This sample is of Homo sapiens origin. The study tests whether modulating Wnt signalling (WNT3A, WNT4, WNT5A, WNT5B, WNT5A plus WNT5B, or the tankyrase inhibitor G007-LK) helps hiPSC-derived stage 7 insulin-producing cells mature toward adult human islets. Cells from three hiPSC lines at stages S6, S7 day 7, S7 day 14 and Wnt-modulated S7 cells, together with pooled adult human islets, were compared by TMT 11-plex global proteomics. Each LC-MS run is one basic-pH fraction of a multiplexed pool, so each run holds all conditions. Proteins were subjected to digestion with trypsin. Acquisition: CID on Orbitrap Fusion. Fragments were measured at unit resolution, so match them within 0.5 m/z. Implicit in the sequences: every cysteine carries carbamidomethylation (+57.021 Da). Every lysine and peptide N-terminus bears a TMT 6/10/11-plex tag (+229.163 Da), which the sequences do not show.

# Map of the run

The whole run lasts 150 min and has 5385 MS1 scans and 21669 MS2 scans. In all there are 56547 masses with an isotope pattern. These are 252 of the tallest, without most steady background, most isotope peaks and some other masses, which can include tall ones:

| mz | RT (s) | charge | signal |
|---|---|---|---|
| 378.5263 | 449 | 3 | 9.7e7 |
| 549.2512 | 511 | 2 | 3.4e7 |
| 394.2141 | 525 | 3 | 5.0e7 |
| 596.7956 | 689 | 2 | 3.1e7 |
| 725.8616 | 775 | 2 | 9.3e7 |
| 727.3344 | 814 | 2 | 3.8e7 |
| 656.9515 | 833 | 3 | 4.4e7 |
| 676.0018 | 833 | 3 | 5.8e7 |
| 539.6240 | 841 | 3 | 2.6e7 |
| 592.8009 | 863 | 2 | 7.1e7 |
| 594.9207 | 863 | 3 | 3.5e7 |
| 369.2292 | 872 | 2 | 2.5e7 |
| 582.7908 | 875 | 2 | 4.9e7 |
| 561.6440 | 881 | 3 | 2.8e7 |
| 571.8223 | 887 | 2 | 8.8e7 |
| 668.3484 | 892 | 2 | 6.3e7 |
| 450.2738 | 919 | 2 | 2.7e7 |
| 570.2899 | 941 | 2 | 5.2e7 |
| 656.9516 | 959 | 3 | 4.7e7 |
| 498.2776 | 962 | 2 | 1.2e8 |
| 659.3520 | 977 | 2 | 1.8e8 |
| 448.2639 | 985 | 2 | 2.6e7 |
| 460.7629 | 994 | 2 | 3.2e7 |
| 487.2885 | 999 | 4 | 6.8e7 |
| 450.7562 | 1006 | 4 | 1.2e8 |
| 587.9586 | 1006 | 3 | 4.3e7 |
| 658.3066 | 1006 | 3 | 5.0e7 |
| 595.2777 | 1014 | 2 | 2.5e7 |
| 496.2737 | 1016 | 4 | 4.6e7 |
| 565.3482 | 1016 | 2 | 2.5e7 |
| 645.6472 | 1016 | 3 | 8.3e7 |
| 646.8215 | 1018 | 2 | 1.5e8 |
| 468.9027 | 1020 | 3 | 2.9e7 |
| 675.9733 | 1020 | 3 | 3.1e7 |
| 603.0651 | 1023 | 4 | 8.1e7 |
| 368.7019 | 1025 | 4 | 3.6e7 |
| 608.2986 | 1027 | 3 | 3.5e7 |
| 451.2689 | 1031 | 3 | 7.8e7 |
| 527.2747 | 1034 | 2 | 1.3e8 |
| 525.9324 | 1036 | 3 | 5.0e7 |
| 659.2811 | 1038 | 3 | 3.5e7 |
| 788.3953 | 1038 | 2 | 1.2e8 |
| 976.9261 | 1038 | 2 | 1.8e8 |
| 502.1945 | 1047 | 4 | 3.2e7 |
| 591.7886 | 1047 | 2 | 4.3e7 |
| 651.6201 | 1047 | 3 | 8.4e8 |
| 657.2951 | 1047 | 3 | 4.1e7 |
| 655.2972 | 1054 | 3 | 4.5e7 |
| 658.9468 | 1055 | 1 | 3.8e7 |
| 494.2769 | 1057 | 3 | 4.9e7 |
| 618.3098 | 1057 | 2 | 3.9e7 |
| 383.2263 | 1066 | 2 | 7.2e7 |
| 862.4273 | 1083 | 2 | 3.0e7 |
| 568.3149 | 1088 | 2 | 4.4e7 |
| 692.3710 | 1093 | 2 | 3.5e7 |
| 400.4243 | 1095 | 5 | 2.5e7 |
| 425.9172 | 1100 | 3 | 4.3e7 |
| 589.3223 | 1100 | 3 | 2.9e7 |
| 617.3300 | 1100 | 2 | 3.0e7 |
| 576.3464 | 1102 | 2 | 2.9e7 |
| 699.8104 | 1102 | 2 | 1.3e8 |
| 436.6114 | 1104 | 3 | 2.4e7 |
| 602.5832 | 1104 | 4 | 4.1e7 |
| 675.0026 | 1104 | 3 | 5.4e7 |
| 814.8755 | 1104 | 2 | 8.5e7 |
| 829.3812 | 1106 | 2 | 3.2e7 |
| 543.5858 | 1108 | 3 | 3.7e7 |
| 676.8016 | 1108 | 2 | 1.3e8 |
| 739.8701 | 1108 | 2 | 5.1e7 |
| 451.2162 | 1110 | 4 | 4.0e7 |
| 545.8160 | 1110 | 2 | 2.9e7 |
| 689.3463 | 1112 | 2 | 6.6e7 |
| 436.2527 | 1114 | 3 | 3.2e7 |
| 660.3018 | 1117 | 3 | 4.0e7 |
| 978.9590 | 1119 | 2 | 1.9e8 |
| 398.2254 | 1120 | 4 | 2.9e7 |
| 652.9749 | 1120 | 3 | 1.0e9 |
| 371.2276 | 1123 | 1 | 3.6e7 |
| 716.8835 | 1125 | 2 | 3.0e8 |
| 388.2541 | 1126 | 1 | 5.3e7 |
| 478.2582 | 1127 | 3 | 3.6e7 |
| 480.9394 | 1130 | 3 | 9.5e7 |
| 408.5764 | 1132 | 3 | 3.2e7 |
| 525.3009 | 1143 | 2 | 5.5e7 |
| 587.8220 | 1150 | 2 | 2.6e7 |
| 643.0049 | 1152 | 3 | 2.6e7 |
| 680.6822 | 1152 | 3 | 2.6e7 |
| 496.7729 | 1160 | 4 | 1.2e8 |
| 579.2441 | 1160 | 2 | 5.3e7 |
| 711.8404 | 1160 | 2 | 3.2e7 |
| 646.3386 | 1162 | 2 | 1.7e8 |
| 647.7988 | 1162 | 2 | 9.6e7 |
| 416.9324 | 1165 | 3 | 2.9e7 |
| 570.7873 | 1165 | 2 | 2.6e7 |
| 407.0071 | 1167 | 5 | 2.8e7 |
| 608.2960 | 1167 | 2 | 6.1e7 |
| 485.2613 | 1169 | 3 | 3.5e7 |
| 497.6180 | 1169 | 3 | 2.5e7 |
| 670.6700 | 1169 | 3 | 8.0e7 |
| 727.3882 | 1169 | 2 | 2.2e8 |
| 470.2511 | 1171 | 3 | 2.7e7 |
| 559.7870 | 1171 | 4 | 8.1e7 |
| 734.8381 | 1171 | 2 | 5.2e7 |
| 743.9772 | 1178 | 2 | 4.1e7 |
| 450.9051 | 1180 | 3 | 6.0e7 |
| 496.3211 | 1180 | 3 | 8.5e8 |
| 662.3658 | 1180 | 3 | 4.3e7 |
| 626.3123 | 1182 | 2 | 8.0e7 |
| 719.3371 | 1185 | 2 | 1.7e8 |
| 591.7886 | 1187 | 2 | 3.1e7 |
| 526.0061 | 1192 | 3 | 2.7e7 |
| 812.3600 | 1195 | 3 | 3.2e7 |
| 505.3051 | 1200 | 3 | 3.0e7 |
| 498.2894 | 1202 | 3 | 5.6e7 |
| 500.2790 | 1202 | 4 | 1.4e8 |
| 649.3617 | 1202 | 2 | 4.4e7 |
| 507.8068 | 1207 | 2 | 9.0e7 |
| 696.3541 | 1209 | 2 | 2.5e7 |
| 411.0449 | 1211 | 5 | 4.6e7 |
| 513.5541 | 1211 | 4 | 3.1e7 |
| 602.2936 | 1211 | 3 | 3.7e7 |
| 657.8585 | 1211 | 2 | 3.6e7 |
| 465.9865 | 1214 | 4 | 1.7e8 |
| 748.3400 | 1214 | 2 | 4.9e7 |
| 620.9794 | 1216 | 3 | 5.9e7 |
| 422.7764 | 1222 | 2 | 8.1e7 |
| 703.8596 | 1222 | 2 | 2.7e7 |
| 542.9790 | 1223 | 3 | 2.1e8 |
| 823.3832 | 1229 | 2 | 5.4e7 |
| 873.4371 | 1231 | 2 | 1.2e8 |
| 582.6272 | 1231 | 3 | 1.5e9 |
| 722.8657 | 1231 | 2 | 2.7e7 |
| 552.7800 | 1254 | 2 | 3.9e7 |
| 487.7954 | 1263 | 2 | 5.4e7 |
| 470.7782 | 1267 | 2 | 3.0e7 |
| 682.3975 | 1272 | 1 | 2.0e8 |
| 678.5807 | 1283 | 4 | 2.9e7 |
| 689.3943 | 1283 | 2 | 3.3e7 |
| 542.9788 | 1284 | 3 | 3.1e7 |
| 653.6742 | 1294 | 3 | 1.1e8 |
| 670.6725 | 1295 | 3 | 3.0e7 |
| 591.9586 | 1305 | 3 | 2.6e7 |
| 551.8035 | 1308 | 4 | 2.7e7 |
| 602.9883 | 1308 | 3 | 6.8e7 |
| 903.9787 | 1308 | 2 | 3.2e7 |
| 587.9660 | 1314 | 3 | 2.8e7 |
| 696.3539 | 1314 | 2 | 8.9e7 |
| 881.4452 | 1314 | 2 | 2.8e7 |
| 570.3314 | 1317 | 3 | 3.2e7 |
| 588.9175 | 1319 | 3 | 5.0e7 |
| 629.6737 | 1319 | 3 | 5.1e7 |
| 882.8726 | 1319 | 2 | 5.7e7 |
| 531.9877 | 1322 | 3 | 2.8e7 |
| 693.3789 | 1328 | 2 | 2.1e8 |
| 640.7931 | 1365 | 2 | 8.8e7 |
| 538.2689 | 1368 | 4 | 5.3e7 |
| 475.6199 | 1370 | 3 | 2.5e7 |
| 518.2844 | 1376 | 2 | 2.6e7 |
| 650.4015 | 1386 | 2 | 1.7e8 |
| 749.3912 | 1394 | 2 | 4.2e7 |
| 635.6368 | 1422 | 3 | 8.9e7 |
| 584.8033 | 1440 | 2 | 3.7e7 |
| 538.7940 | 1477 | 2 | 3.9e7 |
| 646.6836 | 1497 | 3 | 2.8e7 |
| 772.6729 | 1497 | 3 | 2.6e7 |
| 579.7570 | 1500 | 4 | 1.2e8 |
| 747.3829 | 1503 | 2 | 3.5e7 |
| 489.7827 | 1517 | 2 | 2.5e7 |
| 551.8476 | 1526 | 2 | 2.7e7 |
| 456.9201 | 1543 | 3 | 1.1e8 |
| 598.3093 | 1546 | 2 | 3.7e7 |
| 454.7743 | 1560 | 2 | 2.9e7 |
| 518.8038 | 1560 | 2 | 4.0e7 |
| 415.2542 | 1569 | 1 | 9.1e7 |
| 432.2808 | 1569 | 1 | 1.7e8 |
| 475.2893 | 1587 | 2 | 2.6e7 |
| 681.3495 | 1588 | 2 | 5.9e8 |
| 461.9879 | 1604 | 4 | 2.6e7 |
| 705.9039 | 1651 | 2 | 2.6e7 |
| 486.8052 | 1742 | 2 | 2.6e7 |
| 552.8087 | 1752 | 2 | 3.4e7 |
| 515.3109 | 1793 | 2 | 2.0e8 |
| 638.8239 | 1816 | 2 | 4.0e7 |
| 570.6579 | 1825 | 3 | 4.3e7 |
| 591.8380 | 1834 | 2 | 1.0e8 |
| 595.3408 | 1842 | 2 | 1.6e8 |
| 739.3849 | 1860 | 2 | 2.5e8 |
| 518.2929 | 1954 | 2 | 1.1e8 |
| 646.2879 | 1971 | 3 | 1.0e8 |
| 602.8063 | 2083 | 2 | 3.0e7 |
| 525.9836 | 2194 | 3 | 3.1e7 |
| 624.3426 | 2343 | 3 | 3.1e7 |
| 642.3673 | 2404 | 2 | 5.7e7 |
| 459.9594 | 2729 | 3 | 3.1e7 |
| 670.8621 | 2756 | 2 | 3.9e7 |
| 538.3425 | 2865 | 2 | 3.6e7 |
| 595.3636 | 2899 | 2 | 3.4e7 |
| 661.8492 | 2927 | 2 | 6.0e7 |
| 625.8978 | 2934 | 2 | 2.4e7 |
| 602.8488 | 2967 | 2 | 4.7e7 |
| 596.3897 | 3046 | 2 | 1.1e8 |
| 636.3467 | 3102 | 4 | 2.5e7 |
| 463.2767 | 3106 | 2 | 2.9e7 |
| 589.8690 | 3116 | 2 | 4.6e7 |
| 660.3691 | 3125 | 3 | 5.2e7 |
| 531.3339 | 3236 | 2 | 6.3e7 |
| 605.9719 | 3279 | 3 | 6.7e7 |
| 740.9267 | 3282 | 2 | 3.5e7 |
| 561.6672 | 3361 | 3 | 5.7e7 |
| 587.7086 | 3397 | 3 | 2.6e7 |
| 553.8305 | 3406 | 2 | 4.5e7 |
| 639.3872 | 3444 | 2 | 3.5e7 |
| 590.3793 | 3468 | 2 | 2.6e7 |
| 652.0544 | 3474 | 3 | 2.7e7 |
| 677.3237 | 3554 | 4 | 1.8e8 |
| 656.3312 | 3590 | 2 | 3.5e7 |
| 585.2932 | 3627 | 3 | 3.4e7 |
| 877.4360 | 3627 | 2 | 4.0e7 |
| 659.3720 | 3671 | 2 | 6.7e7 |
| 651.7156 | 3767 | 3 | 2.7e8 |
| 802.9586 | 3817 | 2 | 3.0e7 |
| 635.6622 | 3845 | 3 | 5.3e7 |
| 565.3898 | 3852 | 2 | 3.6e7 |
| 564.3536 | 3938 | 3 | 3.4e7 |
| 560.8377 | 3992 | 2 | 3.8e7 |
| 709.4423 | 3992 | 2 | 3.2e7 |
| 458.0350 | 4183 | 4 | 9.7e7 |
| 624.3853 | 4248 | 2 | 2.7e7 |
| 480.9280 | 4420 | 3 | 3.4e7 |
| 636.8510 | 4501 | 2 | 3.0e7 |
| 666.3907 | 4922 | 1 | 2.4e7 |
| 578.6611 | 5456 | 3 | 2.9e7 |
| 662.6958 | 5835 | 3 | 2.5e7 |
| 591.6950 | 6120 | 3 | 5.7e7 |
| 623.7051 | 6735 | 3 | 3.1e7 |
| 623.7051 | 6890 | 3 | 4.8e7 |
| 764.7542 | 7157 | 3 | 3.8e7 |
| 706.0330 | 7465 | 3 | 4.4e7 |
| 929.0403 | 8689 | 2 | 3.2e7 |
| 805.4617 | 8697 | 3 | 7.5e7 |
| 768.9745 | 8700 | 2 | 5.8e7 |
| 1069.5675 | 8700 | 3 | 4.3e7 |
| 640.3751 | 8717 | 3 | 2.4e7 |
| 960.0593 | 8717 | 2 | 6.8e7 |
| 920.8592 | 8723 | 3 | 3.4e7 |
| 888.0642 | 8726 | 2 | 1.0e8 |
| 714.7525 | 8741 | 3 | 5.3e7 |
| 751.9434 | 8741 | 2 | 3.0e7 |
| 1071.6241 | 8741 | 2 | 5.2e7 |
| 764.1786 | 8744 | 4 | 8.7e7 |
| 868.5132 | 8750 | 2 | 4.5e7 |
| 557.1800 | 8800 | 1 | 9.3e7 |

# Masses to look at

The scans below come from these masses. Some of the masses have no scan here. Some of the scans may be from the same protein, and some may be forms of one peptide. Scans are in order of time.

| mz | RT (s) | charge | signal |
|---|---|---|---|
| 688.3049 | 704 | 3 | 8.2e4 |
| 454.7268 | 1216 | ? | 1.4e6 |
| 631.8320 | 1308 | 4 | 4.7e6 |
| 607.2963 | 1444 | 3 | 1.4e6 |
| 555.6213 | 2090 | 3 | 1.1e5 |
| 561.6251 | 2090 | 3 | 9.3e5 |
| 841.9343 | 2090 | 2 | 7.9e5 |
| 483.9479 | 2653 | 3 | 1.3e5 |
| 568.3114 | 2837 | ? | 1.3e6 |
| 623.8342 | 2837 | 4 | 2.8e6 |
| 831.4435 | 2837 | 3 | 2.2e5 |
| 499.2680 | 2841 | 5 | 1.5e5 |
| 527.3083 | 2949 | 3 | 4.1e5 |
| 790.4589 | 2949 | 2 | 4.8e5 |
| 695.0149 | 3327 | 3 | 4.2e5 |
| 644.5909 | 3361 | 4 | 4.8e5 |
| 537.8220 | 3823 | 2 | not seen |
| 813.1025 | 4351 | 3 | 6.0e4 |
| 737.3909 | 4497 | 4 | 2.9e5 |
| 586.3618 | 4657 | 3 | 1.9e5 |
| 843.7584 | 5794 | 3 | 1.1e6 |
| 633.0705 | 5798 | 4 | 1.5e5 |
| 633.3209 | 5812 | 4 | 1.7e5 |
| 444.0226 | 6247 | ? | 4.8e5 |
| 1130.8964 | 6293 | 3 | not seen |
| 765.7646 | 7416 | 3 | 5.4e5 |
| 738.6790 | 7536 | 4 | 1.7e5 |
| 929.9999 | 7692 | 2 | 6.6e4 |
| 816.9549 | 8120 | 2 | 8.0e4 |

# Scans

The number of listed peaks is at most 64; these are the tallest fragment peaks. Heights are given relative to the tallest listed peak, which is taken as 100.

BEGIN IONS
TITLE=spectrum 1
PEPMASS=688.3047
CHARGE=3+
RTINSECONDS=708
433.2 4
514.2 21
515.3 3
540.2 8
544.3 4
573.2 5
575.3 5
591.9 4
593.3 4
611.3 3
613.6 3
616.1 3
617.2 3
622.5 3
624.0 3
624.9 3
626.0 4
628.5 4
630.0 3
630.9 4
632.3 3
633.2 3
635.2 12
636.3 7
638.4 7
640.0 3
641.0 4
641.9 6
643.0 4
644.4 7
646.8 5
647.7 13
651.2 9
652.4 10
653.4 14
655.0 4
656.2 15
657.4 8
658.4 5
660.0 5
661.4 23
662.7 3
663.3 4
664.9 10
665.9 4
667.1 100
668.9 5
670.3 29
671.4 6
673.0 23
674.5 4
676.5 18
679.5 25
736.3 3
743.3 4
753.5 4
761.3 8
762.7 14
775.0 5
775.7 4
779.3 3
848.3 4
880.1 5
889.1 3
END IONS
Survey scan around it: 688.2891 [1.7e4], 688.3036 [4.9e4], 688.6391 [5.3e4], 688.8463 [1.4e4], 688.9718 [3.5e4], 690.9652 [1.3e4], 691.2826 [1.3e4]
Match: SEELCM[Oxidation]ECQHPNQR, 0.90
From: Tumor necrosis factor alpha-induced protein 3 (TNFAIP3, P21580)
Peaks accounted for: 514.2 = y_4+, 651.2 = y_5+, 575.3 = b_3+, 848.3 = b_5+, 761.3 = y_6-H2O+, 679.5 = y_10-H2O++, 670.3 = b_4-H2O+, 515.3 = y_4+ M+1, 671.4 = b_4-H2O+ M+1

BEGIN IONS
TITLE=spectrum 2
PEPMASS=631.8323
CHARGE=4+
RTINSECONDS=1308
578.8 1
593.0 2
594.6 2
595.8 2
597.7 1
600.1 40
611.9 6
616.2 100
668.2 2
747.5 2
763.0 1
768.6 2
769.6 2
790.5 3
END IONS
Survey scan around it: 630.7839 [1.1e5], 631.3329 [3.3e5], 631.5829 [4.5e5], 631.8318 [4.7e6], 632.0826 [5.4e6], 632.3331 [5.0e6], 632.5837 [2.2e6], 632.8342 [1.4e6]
Match: RPLEM[Oxidation]EQQQAYRPEM[Oxidation]K, 0.60
From: Heterogeneous nuclear ribonucleoprotein U-like protein 1 (HNRNPUL1, Q9BUJ2), if the peptide is right
Peaks accounted for: -

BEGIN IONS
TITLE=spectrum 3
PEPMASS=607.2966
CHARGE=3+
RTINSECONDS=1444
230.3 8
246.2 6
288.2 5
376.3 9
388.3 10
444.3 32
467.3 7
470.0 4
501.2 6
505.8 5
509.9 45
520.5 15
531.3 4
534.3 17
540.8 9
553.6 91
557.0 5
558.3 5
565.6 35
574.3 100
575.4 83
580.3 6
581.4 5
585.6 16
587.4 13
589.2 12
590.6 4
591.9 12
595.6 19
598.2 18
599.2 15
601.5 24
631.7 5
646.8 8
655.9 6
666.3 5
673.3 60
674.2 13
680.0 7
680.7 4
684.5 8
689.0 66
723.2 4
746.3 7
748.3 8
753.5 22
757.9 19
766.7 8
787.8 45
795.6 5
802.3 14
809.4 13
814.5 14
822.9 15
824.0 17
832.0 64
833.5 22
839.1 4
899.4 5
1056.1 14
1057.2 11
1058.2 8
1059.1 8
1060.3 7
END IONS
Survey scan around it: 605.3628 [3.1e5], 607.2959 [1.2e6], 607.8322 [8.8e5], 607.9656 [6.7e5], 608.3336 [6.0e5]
Match: VDNDENEHQLSLR plus a sodium ion in place of a proton (+21.982 Da), site not determined, 0.90
From: Nucleophosmin (NPM1, P06748)
Peaks accounted for: 288.2 = y_2+, 753.5 = y_6+, 509.9 = y_8++, 574.3 = y_9++, 631.7 = y_10++, 689.0 = y_11++, 746.3 = y_12++, 444.3 = b_2+, 558.3 = b_3+, 673.3 = b_4+, 802.3 = b_5+, 534.3 = b_7++, 766.7 = b_11++, 899.4 = b_6-NH3+, 757.9 = b_11-H2O++, 814.5 = b_12-H2O++, 601.5 = precursor-H2O+++, 674.2 = b_4+ M+1

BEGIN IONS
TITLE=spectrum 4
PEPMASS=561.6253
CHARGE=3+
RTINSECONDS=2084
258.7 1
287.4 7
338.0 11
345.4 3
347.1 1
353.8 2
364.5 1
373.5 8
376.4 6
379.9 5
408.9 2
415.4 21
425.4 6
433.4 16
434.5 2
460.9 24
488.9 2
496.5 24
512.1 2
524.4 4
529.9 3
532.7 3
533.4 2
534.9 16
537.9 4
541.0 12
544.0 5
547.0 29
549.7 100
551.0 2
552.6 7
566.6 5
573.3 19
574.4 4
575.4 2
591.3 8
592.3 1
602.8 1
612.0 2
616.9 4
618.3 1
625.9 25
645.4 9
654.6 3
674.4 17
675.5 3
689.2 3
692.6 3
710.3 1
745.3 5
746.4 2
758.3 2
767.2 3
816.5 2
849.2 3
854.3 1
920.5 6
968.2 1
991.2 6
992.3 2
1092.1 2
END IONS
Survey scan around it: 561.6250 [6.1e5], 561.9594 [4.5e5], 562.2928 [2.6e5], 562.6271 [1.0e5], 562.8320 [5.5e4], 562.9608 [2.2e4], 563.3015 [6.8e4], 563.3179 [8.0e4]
Match: DICACAATGTGK, 0.99
From: Probable ATP-dependent RNA helicase DDX27 (DDX27, Q96GQ7)
Peaks accounted for: 376.4 = y_1+, 433.4 = y_2+, 591.3 = y_4+, 692.6 = y_5+, 533.4 = y_9++, 689.2 = b_4+, 920.5 = b_6+, 460.9 = b_6++, 496.5 = b_7++, 547.0 = b_8++, 625.9 = b_10++, 654.6 = b_11++, 415.4 = y_2-H2O+, 573.3 = y_4-H2O+, 674.4 = y_5-H2O+, 537.9 = b_8-H2O++, 616.9 = b_10-H2O++, 645.4 = b_11-H2O++, 434.5 = y_2+ M+1, 592.3 = y_4+ M+1, 675.5 = y_5-H2O+ M+1

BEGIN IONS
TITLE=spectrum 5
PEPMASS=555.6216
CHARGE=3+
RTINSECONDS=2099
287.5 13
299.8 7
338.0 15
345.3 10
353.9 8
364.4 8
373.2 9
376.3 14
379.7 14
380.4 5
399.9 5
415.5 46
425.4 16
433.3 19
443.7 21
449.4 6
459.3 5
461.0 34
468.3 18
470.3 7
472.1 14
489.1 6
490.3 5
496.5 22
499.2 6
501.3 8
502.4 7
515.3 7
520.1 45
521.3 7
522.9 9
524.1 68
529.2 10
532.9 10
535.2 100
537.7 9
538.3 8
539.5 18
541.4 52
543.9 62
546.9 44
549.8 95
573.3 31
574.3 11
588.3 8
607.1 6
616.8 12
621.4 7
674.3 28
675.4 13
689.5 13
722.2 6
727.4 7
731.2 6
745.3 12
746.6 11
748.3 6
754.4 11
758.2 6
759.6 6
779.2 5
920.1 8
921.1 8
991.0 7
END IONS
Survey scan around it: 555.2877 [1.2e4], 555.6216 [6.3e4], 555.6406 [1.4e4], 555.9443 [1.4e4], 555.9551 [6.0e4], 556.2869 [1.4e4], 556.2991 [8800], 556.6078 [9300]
Compared with scan 4, this peptide measures about 18.01 Da lighter. Recurring here: scan 4's b_4+, b_6++, b_7++, b_8++, y_1+ and y_2+. Moved by the same mass, divided by the ion's charge: scan 4's b_10++ to 616.8, y_4+ to 573.3, y_5+ to 674.3, y_9++ to 524.1.
Match: DICACAATGT[Dehydrated]GK, 0.80; DICACAAT[Dehydrated]GTGK, 0.05
From: Probable ATP-dependent RNA helicase DDX27 (DDX27, Q96GQ7)
Peaks accounted for, taking the likeliest candidate: 376.3 = y_1+, 433.3 = y_2+, 573.3 = y_4+, 674.3 = y_5+, 745.3 = y_6+, 373.2 = y_6++, 489.1 = y_8++, 524.1 = y_9++, 345.3 = b_1+, 689.5 = b_4+, 461.0 = b_6++, 496.5 = b_7++, 546.9 = b_8++, 616.8 = b_10++, 499.2 = y_3-NH3+, 537.7 = b_8-H2O++, 549.8 = precursor-H2O+++, 574.3 = y_4+ M+1, 675.4 = y_5+ M+1

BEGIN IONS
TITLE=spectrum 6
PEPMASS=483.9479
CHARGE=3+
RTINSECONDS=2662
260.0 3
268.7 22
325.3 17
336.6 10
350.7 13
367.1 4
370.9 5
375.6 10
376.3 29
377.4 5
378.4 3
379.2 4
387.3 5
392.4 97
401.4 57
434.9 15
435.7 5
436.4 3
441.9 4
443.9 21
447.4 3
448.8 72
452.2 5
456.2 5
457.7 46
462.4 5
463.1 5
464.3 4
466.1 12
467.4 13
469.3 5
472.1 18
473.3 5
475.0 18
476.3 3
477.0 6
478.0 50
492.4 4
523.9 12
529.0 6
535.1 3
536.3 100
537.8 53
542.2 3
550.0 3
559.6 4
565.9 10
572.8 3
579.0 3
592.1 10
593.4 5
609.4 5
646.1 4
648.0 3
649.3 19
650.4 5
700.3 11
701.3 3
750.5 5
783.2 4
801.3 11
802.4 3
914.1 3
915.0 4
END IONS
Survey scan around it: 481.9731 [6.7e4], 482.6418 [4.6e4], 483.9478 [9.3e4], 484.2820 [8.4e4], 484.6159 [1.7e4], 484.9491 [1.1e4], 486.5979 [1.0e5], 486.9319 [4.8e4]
Match: HLGYTLCK, 0.99
From: E3 ubiquitin-protein ligase HUWE1 (HUWE1, Q7Z6Z7)
Peaks accounted for: 376.3 = y_1+, 536.3 = y_2+, 268.7 = y_2++, 649.3 = y_3+, 325.3 = y_3++, 750.5 = y_4+, 375.6 = y_4++, 700.3 = b_4+, 350.7 = b_4++, 801.3 = b_5+, 401.4 = b_5++, 537.8 = b_7++, 392.4 = b_5-H2O++, 457.7 = b_6++ or y_5++, 478.0 = precursor-H2O+++, 377.4 = y_1+ M+1, 650.4 = y_3+ M+1, 701.3 = b_4+ M+1, 802.4 = b_5+ M+1

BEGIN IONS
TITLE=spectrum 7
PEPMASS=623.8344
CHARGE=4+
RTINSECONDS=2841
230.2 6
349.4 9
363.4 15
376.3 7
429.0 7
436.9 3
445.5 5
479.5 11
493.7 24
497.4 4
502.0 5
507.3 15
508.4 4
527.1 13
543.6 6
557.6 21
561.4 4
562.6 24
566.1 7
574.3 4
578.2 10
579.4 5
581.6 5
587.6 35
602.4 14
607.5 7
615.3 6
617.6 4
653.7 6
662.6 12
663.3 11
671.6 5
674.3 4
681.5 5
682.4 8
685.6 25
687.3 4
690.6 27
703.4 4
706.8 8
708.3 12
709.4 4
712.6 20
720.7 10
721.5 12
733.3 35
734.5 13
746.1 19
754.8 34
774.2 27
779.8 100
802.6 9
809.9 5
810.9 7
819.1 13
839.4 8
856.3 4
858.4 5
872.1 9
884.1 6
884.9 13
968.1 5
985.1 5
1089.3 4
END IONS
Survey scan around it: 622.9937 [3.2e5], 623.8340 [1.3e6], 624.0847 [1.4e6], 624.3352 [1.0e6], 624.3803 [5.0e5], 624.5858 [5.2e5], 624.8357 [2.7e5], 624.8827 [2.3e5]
Match: RPLEMEQQQAYRPEMK, 0.99
From: Heterogeneous nuclear ribonucleoprotein U-like protein 1 (HNRNPUL1, Q9BUJ2)
Peaks accounted for: 376.3 = y_1+, 507.3 = y_2+, 733.3 = y_4+, 527.1 = y_6++, 562.6 = y_7++, 690.6 = y_9++, 754.8 = y_10++, 819.1 = y_11++, 884.9 = y_12++, 363.4 = b_4++, 856.3 = b_5+, 429.0 = b_5++, 493.7 = b_6++, 557.6 = b_7++, 685.6 = b_9++, 802.6 = b_11++, 587.6 = b_12+++, 839.4 = b_5-NH3+, 508.4 = y_2+ M+1

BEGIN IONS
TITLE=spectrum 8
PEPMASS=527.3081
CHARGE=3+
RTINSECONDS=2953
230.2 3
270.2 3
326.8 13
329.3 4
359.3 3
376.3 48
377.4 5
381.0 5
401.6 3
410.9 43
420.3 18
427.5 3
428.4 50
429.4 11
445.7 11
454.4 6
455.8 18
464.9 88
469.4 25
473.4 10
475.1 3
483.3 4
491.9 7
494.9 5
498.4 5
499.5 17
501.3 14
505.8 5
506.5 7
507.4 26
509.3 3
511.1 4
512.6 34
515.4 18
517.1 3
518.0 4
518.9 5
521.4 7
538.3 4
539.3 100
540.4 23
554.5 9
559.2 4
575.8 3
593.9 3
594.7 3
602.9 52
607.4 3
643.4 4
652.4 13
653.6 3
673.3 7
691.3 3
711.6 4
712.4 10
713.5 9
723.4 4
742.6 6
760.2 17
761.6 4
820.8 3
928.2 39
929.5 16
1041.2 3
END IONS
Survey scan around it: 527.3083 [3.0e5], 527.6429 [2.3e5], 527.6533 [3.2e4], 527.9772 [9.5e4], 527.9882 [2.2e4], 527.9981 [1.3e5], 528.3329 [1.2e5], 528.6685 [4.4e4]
Match: ETVNSPAIYK, 0.99
From: Probable U3 small nucleolar RNA-associated protein 11 (UTP11, Q9Y3A2)
Peaks accounted for: 376.3 = y_1+, 539.3 = y_2+, 652.4 = y_3+, 326.8 = y_3++, 723.4 = y_4+, 410.9 = y_5++, 454.4 = y_6++, 559.2 = b_3+, 673.3 = b_4+, 760.2 = b_5+, 928.2 = b_7+, 464.9 = b_7++, 602.9 = b_9++, 420.3 = b_6-H2O++, 455.8 = b_7-H2O++, 512.6 = b_8-H2O++, 445.7 = y_6-NH3++ or y_6-H2O++, 377.4 = y_1+ M+1, 540.4 = y_2+ M+1, 653.6 = y_3+ M+1

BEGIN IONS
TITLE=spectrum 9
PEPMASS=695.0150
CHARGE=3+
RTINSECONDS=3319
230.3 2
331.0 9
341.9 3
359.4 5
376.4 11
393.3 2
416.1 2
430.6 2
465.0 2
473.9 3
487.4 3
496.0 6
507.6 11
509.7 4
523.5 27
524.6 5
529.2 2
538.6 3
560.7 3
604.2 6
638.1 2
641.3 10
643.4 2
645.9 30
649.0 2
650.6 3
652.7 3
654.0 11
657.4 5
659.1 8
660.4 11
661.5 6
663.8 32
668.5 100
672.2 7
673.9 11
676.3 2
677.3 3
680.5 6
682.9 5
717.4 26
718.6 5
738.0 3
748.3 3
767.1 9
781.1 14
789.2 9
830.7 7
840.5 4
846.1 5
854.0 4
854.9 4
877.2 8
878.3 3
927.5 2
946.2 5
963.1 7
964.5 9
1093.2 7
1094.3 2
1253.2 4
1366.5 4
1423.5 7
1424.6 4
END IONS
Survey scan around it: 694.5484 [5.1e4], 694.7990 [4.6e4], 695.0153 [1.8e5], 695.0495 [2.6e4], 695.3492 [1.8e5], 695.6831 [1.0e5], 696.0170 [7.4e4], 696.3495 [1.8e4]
Match: YNPGSESECIGHFK, 0.99
From: DnaJ homolog subfamily C member 13 (DNAJC13, O75165)
Peaks accounted for: 376.4 = y_1+, 523.5 = y_2+, 660.4 = y_3+, 717.4 = y_4+, 830.7 = y_5+, 668.5 = y_9++, 789.2 = y_12++, 393.3 = b_1+, 507.6 = b_2+, 748.3 = b_5+, 877.2 = b_6+, 964.5 = b_7+, 1423.5 = b_11+, 781.1 = b_12++, 331.0 = y_3++ or b_4++, 524.6 = y_2+ M+1, 718.6 = y_4+ M+1, 878.3 = b_6+ M+1, 1424.6 = b_11+ M+1

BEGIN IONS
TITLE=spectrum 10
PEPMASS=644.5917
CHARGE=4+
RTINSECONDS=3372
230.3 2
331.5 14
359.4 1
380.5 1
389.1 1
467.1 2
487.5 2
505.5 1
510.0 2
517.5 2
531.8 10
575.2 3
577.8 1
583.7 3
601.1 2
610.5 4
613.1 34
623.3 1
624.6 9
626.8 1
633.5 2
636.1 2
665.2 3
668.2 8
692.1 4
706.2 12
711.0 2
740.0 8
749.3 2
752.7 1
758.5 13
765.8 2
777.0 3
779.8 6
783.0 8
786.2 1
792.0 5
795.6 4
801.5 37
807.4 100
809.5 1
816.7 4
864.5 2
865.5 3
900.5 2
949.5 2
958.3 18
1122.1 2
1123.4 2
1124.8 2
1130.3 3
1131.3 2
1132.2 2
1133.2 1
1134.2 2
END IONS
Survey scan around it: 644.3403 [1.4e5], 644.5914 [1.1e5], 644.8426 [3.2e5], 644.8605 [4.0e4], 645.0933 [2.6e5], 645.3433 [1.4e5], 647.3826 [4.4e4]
Match: ESEKEWYFGNADKER, 0.99
From: DnaJ homolog subfamily C member 13 (DNAJC13, O75165)
Peaks accounted for: 331.5 = y_3++, 583.7 = y_8++, 665.2 = y_9++, 740.0 = y_14+++, 575.2 = b_3+, 467.1 = b_4++, 531.8 = b_5++, 624.6 = b_6++, 706.2 = b_7++, 807.4 = b_9++, 900.5 = b_11++, 958.3 = b_12++, 801.5 = b_14+++

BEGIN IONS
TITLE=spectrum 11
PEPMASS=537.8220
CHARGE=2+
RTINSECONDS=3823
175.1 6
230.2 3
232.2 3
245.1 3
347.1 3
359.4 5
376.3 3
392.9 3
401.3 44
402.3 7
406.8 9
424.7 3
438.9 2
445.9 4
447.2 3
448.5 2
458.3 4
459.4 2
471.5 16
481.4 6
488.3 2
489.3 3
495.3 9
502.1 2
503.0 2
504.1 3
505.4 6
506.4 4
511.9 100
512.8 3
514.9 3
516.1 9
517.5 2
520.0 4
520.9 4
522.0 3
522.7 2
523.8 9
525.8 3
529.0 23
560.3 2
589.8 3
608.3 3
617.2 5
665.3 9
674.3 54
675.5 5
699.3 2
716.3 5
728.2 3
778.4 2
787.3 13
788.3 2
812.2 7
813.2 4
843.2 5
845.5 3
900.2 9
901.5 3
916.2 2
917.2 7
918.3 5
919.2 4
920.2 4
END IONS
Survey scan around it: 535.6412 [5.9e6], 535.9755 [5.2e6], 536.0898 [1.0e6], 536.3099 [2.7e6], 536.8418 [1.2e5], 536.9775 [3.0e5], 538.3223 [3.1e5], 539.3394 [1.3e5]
Match: EISDLLR, 0.15; ELSDLIR, 0.15
From: Polycystin-2 (PKD2, Q13563) (or a close relative), if the peptide is right
Peaks accounted for, taking the likeliest candidate: 175.1 = y_1+, 401.3 = y_3+, 516.1 = y_4+, 716.3 = y_6+, 674.3 = b_4+, 787.3 = b_5+, 900.2 = b_6+, 529.0 = precursor-H2O++, 402.3 = y_3+ M+1, 675.5 = b_4+ M+1, 788.3 = b_5+ M+1

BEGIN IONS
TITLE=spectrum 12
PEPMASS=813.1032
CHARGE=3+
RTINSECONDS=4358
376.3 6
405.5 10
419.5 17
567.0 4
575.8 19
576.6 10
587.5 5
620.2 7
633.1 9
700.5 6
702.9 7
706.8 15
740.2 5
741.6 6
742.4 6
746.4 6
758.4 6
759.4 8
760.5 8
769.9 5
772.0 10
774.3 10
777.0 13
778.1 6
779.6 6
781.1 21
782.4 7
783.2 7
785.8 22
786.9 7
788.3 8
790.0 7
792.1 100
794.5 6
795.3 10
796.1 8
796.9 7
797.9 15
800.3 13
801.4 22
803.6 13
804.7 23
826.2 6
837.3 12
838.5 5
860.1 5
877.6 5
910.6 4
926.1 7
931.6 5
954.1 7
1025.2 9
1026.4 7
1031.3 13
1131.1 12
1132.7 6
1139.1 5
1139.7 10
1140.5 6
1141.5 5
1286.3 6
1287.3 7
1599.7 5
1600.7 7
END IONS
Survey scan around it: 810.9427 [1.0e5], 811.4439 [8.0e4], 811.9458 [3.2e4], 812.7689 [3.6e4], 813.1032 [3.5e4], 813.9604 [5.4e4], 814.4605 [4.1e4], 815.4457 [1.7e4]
Match: KLHPTDNFAQSSCFGLR as its M+1 isotope, 0.99
From: Phenazine biosynthesis-like domain-containing protein (PBLD, P30039)
Peaks accounted for: 826.2 = y_7+, 1599.7 = y_14+, 800.3 = y_14++, 587.5 = b_1+, 700.5 = b_2+, 837.3 = b_3+, 419.5 = b_3++, 575.8 = b_6++, 633.1 = b_7++, 706.8 = b_8++, 1132.7 = b_6-H2O+, 838.5 = b_3+ M+1

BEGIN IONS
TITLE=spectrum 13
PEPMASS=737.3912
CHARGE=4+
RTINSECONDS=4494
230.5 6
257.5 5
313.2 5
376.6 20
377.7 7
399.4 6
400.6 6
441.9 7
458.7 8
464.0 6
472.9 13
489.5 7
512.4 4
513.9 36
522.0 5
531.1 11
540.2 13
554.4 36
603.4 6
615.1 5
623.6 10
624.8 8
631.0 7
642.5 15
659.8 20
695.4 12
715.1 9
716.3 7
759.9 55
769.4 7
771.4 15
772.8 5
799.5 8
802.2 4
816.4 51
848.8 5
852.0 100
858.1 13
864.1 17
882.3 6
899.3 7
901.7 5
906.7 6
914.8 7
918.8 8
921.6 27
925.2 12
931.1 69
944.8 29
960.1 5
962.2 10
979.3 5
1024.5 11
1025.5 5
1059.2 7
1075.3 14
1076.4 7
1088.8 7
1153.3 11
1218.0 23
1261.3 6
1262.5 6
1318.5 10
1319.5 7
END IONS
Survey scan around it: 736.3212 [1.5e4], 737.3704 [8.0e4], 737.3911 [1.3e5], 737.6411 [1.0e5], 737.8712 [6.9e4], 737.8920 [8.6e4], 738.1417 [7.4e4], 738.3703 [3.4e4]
Match: EVQKYPNAELAWCQEEHK, 0.99
From: 2-oxoglutarate dehydrogenase complex component E1 (OGDH, Q02218)
Peaks accounted for: 376.6 = y_1+, 642.5 = y_3+, 771.4 = y_4+, 623.6 = y_7++, 659.8 = b_7++, 695.4 = b_8++, 816.4 = b_10++, 852.0 = b_11++, 944.8 = b_12++, 1024.5 = b_13++, 1153.3 = b_15++, 1218.0 = b_16++, 377.7 = y_1+ M+1

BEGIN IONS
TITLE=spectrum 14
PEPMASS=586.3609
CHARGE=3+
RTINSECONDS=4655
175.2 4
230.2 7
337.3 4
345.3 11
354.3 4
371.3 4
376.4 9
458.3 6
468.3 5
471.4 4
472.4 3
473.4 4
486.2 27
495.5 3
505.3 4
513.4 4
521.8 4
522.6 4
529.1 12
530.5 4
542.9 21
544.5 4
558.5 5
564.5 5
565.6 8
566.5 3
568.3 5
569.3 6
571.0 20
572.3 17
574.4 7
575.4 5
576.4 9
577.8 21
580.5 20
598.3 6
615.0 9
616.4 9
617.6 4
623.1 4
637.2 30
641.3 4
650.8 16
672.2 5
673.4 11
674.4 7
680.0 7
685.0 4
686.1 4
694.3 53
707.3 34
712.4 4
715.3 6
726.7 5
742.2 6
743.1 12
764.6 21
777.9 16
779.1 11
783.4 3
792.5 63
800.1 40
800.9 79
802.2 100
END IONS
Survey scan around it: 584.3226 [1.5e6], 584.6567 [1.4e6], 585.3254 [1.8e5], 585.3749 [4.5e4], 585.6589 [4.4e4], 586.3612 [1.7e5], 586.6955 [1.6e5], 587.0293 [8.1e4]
Match: DLASVSLKNPVR, 0.99
From: Probable ATP-dependent RNA helicase DDX27 (DDX27, Q96GQ7)
Peaks accounted for: 175.2 = y_1+, 371.3 = y_3+, 521.8 = y_7++, 615.0 = y_9++, 650.8 = y_10++, 707.3 = y_11++, 345.3 = b_1+, 529.1 = b_3+, 616.4 = b_4+, 715.3 = b_5+, 802.2 = b_6+, 637.2 = b_8++, 694.3 = b_9++, 598.3 = b_4-H2O+, 580.5 = precursor-H2O+++

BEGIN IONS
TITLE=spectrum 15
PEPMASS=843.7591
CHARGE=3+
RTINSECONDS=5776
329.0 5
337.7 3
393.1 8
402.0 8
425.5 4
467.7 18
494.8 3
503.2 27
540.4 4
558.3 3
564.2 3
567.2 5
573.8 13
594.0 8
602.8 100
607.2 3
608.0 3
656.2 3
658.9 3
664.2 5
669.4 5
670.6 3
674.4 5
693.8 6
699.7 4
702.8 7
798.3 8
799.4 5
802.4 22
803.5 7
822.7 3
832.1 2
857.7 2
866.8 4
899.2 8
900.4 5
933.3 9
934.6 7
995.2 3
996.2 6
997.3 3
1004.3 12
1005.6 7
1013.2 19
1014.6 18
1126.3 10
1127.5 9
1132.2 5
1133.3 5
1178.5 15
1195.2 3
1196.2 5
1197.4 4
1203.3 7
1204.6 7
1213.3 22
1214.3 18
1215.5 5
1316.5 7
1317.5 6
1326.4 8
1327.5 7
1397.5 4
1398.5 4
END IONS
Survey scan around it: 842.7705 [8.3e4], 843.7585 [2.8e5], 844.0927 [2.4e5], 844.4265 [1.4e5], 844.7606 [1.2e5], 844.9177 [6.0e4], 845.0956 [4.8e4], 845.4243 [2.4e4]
Match: GNTATQMAQALSLNTEEDIHR, 0.99
From: Serpin B9 (SERPINB9, P50453)
Peaks accounted for: 798.3 = y_6+, 899.2 = y_7+, 1013.2 = y_8+, 1126.3 = y_9+, 1213.3 = y_10+, 607.2 = y_10++, 1326.4 = y_11+, 1397.5 = y_12+, 1014.6 = y_18++, 802.4 = b_6+, 933.3 = b_7+, 1004.3 = b_8+, 1132.2 = b_9+, 1203.3 = b_10+, 1316.5 = b_11+, 658.9 = b_11++, 1178.5 = b_20++, 996.2 = y_8-NH3+, 656.2 = b_5-H2O+, 503.2 = y_13-H2O+++ or b_8++, 799.4 = y_6+ M+1, 803.5 = b_6+ M+1, 900.4 = y_7+ M+1, 997.3 = y_8-NH3+ M+1, 1214.3 = y_10+ M+1, 1317.5 = b_11+ M+1, 1327.5 = y_11+ M+1, 1398.5 = y_12+ M+1

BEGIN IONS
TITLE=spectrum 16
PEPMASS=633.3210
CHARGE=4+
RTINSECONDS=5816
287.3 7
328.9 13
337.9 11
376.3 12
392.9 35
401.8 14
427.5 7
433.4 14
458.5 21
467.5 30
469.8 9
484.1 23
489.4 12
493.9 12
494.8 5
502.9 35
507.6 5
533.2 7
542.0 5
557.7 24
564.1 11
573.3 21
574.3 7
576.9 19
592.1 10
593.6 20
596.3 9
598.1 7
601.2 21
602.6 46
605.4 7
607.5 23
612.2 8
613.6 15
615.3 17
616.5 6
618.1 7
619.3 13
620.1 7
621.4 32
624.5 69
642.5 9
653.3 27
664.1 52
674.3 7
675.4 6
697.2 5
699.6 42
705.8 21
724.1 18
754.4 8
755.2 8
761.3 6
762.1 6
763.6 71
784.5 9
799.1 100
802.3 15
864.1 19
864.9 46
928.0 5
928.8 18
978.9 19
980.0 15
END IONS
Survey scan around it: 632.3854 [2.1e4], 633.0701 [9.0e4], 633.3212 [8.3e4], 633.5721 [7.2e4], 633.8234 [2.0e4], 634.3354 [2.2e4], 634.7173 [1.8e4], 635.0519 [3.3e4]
Match: GNTATQMAQALSLNTEEDIHR as its M+1 isotope, 0.98
From: Serpin B9 (SERPINB9, P50453)
Peaks accounted for: 564.1 = y_9++, 607.5 = y_10++, 664.1 = y_11++, 699.6 = y_12++, 763.6 = y_13++, 799.1 = y_14++, 533.2 = y_14+++, 864.9 = y_15++, 576.9 = y_15+++, 928.8 = y_16++, 978.9 = y_17++, 653.3 = y_17+++, 287.3 = b_1+, 573.3 = b_4+, 674.3 = b_5+, 802.3 = b_6+, 502.9 = b_8++, 602.6 = b_10++, 574.3 = b_4+ M+1

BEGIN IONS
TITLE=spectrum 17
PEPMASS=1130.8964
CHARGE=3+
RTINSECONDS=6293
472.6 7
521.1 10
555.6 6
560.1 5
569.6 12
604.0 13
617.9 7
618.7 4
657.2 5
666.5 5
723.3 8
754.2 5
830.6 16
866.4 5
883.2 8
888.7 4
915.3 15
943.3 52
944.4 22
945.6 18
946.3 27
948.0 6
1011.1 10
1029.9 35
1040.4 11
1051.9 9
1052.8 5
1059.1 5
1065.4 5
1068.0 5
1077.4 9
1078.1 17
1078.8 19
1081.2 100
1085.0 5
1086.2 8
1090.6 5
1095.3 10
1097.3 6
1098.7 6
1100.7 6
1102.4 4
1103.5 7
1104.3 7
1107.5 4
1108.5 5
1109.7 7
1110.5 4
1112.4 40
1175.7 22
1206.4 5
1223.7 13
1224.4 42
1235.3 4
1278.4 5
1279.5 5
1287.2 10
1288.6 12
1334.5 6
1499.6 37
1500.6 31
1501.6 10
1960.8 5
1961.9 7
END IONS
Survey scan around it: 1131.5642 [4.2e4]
Match: EGGKLPPPPPPSYDPDYIQCPYCQR as its M+1 isotope, 0.99
From: Zinc finger C2HC domain-containing protein 1A (ZC2HC1A, Q96GY0)
Peaks accounted for: 723.3 = y_5+, 883.2 = y_6+, 1011.1 = y_7+, 1287.2 = y_9+, 1499.6 = y_11+, 1029.9 = y_16++, 1078.8 = y_17++, 1175.7 = y_19++, 1224.4 = y_20++, 943.3 = b_5+, 1040.4 = b_6+, 521.1 = b_6++, 569.6 = b_7++, 617.9 = b_8++, 666.5 = b_9++, 946.3 = b_14++, 1051.9 = b_16++, 915.3 = a_5+, 944.4 = b_5+ M+1, 1500.6 = y_11+ M+1

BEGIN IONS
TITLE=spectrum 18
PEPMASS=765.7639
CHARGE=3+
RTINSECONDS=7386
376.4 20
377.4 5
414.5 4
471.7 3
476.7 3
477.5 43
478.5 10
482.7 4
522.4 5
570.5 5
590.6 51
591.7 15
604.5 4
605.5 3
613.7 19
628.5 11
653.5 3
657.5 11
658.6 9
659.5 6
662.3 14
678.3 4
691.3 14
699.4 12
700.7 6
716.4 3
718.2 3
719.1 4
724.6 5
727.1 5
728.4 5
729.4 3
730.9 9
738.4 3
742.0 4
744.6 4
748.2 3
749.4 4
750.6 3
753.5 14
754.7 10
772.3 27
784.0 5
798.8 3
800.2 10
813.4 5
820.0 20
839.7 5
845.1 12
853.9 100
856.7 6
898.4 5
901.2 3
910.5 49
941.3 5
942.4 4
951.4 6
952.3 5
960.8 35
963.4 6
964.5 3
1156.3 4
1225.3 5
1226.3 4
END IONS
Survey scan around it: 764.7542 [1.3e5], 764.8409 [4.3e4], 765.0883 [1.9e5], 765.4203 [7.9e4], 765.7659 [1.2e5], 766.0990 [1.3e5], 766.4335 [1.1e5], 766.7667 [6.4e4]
Match: unknown

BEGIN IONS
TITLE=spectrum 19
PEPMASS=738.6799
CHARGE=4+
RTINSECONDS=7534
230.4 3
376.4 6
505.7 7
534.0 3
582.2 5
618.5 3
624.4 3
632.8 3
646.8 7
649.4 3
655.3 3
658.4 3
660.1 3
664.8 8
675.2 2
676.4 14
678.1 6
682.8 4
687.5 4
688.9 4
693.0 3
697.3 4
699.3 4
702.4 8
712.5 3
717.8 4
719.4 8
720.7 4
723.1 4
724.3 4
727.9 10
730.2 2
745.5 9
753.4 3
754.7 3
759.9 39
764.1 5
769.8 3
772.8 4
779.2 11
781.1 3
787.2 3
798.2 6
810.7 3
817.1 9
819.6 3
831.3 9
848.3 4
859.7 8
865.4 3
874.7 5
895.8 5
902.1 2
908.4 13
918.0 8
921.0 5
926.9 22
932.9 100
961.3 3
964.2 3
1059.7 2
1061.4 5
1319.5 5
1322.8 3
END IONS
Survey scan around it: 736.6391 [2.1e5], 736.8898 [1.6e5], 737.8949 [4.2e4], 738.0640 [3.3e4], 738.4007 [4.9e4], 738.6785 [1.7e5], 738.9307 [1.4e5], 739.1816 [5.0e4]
Match: TTEDKEETIQKLETLEK, 0.99
From: DNA-directed RNA polymerase III subunit RPC7-like (POLR3GL, Q9BT43)
Peaks accounted for: 376.4 = y_1+, 618.5 = y_3+, 719.4 = y_4+, 831.3 = y_10++, 895.8 = y_11++, 759.9 = y_13+++, 676.4 = b_4+, 664.8 = b_11+++, 745.5 = b_13+++, 779.2 = b_14+++, 658.4 = b_4-H2O+, 702.4 = b_12+++ or y_4-NH3+

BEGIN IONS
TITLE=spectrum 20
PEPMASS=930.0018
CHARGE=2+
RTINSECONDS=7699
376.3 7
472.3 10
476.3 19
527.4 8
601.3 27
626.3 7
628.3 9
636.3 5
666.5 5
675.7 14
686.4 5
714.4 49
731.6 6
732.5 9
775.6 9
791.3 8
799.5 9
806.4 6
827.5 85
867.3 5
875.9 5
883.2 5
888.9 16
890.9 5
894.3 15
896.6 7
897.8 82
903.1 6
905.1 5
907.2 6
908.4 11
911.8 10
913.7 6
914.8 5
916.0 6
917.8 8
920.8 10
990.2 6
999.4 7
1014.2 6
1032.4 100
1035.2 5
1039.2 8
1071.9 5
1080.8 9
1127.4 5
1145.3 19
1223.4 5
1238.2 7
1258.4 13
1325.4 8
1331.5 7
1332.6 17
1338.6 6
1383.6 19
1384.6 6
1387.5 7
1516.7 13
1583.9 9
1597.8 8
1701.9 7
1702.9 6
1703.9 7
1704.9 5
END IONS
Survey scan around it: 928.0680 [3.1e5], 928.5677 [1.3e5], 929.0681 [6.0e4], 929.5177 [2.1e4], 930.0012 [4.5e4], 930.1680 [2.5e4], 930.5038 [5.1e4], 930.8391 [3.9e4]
Match: IEELLPGSSIDAETR, 0.99
From: Serpin B9 (SERPINB9, P50453)
Peaks accounted for: 476.3 = y_4+, 791.3 = y_7+, 1032.4 = y_10+, 1387.5 = y_13+, 1516.7 = y_14+, 472.3 = b_2+, 601.3 = b_3+, 714.4 = b_4+, 827.5 = b_5+, 1383.6 = b_11+, 1583.9 = b_13+, 799.5 = a_5+, 896.6 = a_6+, 920.8 = precursor-H2O++, 1384.6 = b_11+ M+1

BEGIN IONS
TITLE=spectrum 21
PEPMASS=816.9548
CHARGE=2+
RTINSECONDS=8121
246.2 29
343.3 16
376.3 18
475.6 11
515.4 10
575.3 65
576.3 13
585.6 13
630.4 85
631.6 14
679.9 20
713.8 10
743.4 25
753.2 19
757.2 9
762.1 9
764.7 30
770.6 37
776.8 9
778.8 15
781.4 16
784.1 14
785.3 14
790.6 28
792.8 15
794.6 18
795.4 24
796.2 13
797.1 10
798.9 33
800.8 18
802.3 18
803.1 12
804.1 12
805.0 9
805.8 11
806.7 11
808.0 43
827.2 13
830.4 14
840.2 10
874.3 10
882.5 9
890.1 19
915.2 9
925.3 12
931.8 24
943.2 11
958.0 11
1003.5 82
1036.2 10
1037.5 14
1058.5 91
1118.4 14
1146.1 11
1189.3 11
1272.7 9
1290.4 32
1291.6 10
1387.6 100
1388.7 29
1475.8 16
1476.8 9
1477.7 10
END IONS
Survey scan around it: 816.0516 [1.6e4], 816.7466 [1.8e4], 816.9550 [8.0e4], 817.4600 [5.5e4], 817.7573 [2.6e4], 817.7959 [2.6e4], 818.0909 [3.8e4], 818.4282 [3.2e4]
Match: LTADLSLDTLDAR, 0.99
From: LINE-1 type transposase domain-containing protein 1 (L1TD1, Q5T7N2)
Peaks accounted for: 246.2 = y_2+, 575.3 = y_5+, 1003.5 = y_9+, 1118.4 = y_10+, 1189.3 = y_11+, 1290.4 = y_12+, 343.3 = b_1+, 515.4 = b_3+, 630.4 = b_4+, 743.4 = b_5+, 830.4 = b_6+, 1058.5 = b_8+, 1272.7 = b_10+, 1387.6 = b_11+, 785.3 = y_7-H2O+, 808.0 = precursor-H2O++, 576.3 = y_5+ M+1, 1291.6 = y_12+ M+1, 1388.7 = b_11+ M+1

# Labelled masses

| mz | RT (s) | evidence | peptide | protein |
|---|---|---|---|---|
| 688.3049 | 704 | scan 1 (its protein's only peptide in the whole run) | SEELCM[Oxidation]ECQHPNQR | TNFAIP3 (rests on one peptide) |
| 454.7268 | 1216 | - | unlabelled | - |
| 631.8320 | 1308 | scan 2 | RPLEM[Oxidation]EQQQAYRPEM[Oxidation]K (uncertain) | HNRNPUL1, if the peptide is right |
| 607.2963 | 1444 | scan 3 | VDNDENEHQLSLR, carrying a sodium ion in place of a proton (+21.982 Da) at an undetermined site | NPM1 |
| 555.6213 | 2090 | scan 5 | DICACAATGT[Dehydrated]GK (site uncertain) | DDX27 |
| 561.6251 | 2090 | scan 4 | DICACAATGTGK | DDX27 |
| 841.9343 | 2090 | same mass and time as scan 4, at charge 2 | DICACAATGTGK | DDX27 |
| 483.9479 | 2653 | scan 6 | HLGYTLCK | HUWE1 |
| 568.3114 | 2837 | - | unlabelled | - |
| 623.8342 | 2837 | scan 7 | RPLEMEQQQAYRPEMK | HNRNPUL1 |
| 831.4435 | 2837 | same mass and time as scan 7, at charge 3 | RPLEMEQQQAYRPEMK | HNRNPUL1 |
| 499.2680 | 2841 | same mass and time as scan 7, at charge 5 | RPLEMEQQQAYRPEMK | HNRNPUL1 |
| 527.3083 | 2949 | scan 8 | ETVNSPAIYK | UTP11 |
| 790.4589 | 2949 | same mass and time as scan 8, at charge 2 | ETVNSPAIYK | UTP11 |
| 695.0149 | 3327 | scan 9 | YNPGSESECIGHFK | DNAJC13 |
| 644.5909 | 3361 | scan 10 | ESEKEWYFGNADKER | DNAJC13 |
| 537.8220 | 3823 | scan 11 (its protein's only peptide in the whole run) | EISDLLR (only a guess) | PKD2 (or a close relative), if the peptide is right (rests on one peptide) |
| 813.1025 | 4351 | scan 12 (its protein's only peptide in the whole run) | KLHPTDNFAQSSCFGLR as its M+1 isotope | PBLD (rests on one peptide) |
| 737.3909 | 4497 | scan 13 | EVQKYPNAELAWCQEEHK | OGDH |
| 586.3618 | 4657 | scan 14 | DLASVSLKNPVR | DDX27 |
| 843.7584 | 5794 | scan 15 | GNTATQMAQALSLNTEEDIHR | SERPINB9 |
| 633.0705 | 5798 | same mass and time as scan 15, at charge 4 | GNTATQMAQALSLNTEEDIHR | SERPINB9 |
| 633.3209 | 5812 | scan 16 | GNTATQMAQALSLNTEEDIHR as its M+1 isotope | SERPINB9 |
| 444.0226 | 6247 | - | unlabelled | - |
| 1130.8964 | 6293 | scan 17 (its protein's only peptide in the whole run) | EGGKLPPPPPPSYDPDYIQCPYCQR as its M+1 isotope | ZC2HC1A (rests on one peptide) |
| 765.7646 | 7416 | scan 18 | unlabelled | - |
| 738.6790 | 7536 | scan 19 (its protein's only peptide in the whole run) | TTEDKEETIQKLETLEK | POLR3GL (rests on one peptide) |
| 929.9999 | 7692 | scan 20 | IEELLPGSSIDAETR | SERPINB9 |
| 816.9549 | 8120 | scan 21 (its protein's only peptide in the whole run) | LTADLSLDTLDAR | L1TD1 (rests on one peptide) |

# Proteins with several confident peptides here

- Scans 4, 5 and 14: 2 peptides of Probable ATP-dependent RNA helicase DDX27 (DDX27, Q96GQ7). These scans cover residues 226-237 and 380-391 of its 765 residues.
- Scans 9 and 10: 2 peptides of DnaJ homolog subfamily C member 13 (DNAJC13, O75165). These scans cover residues 971-985 and 1762-1775 of its 2243 residues.
- Scans 15, 16 and 20: 2 peptides of Serpin B9 (SERPINB9, P50453). These scans cover residues 48-68 and 144-158 of its 376 residues.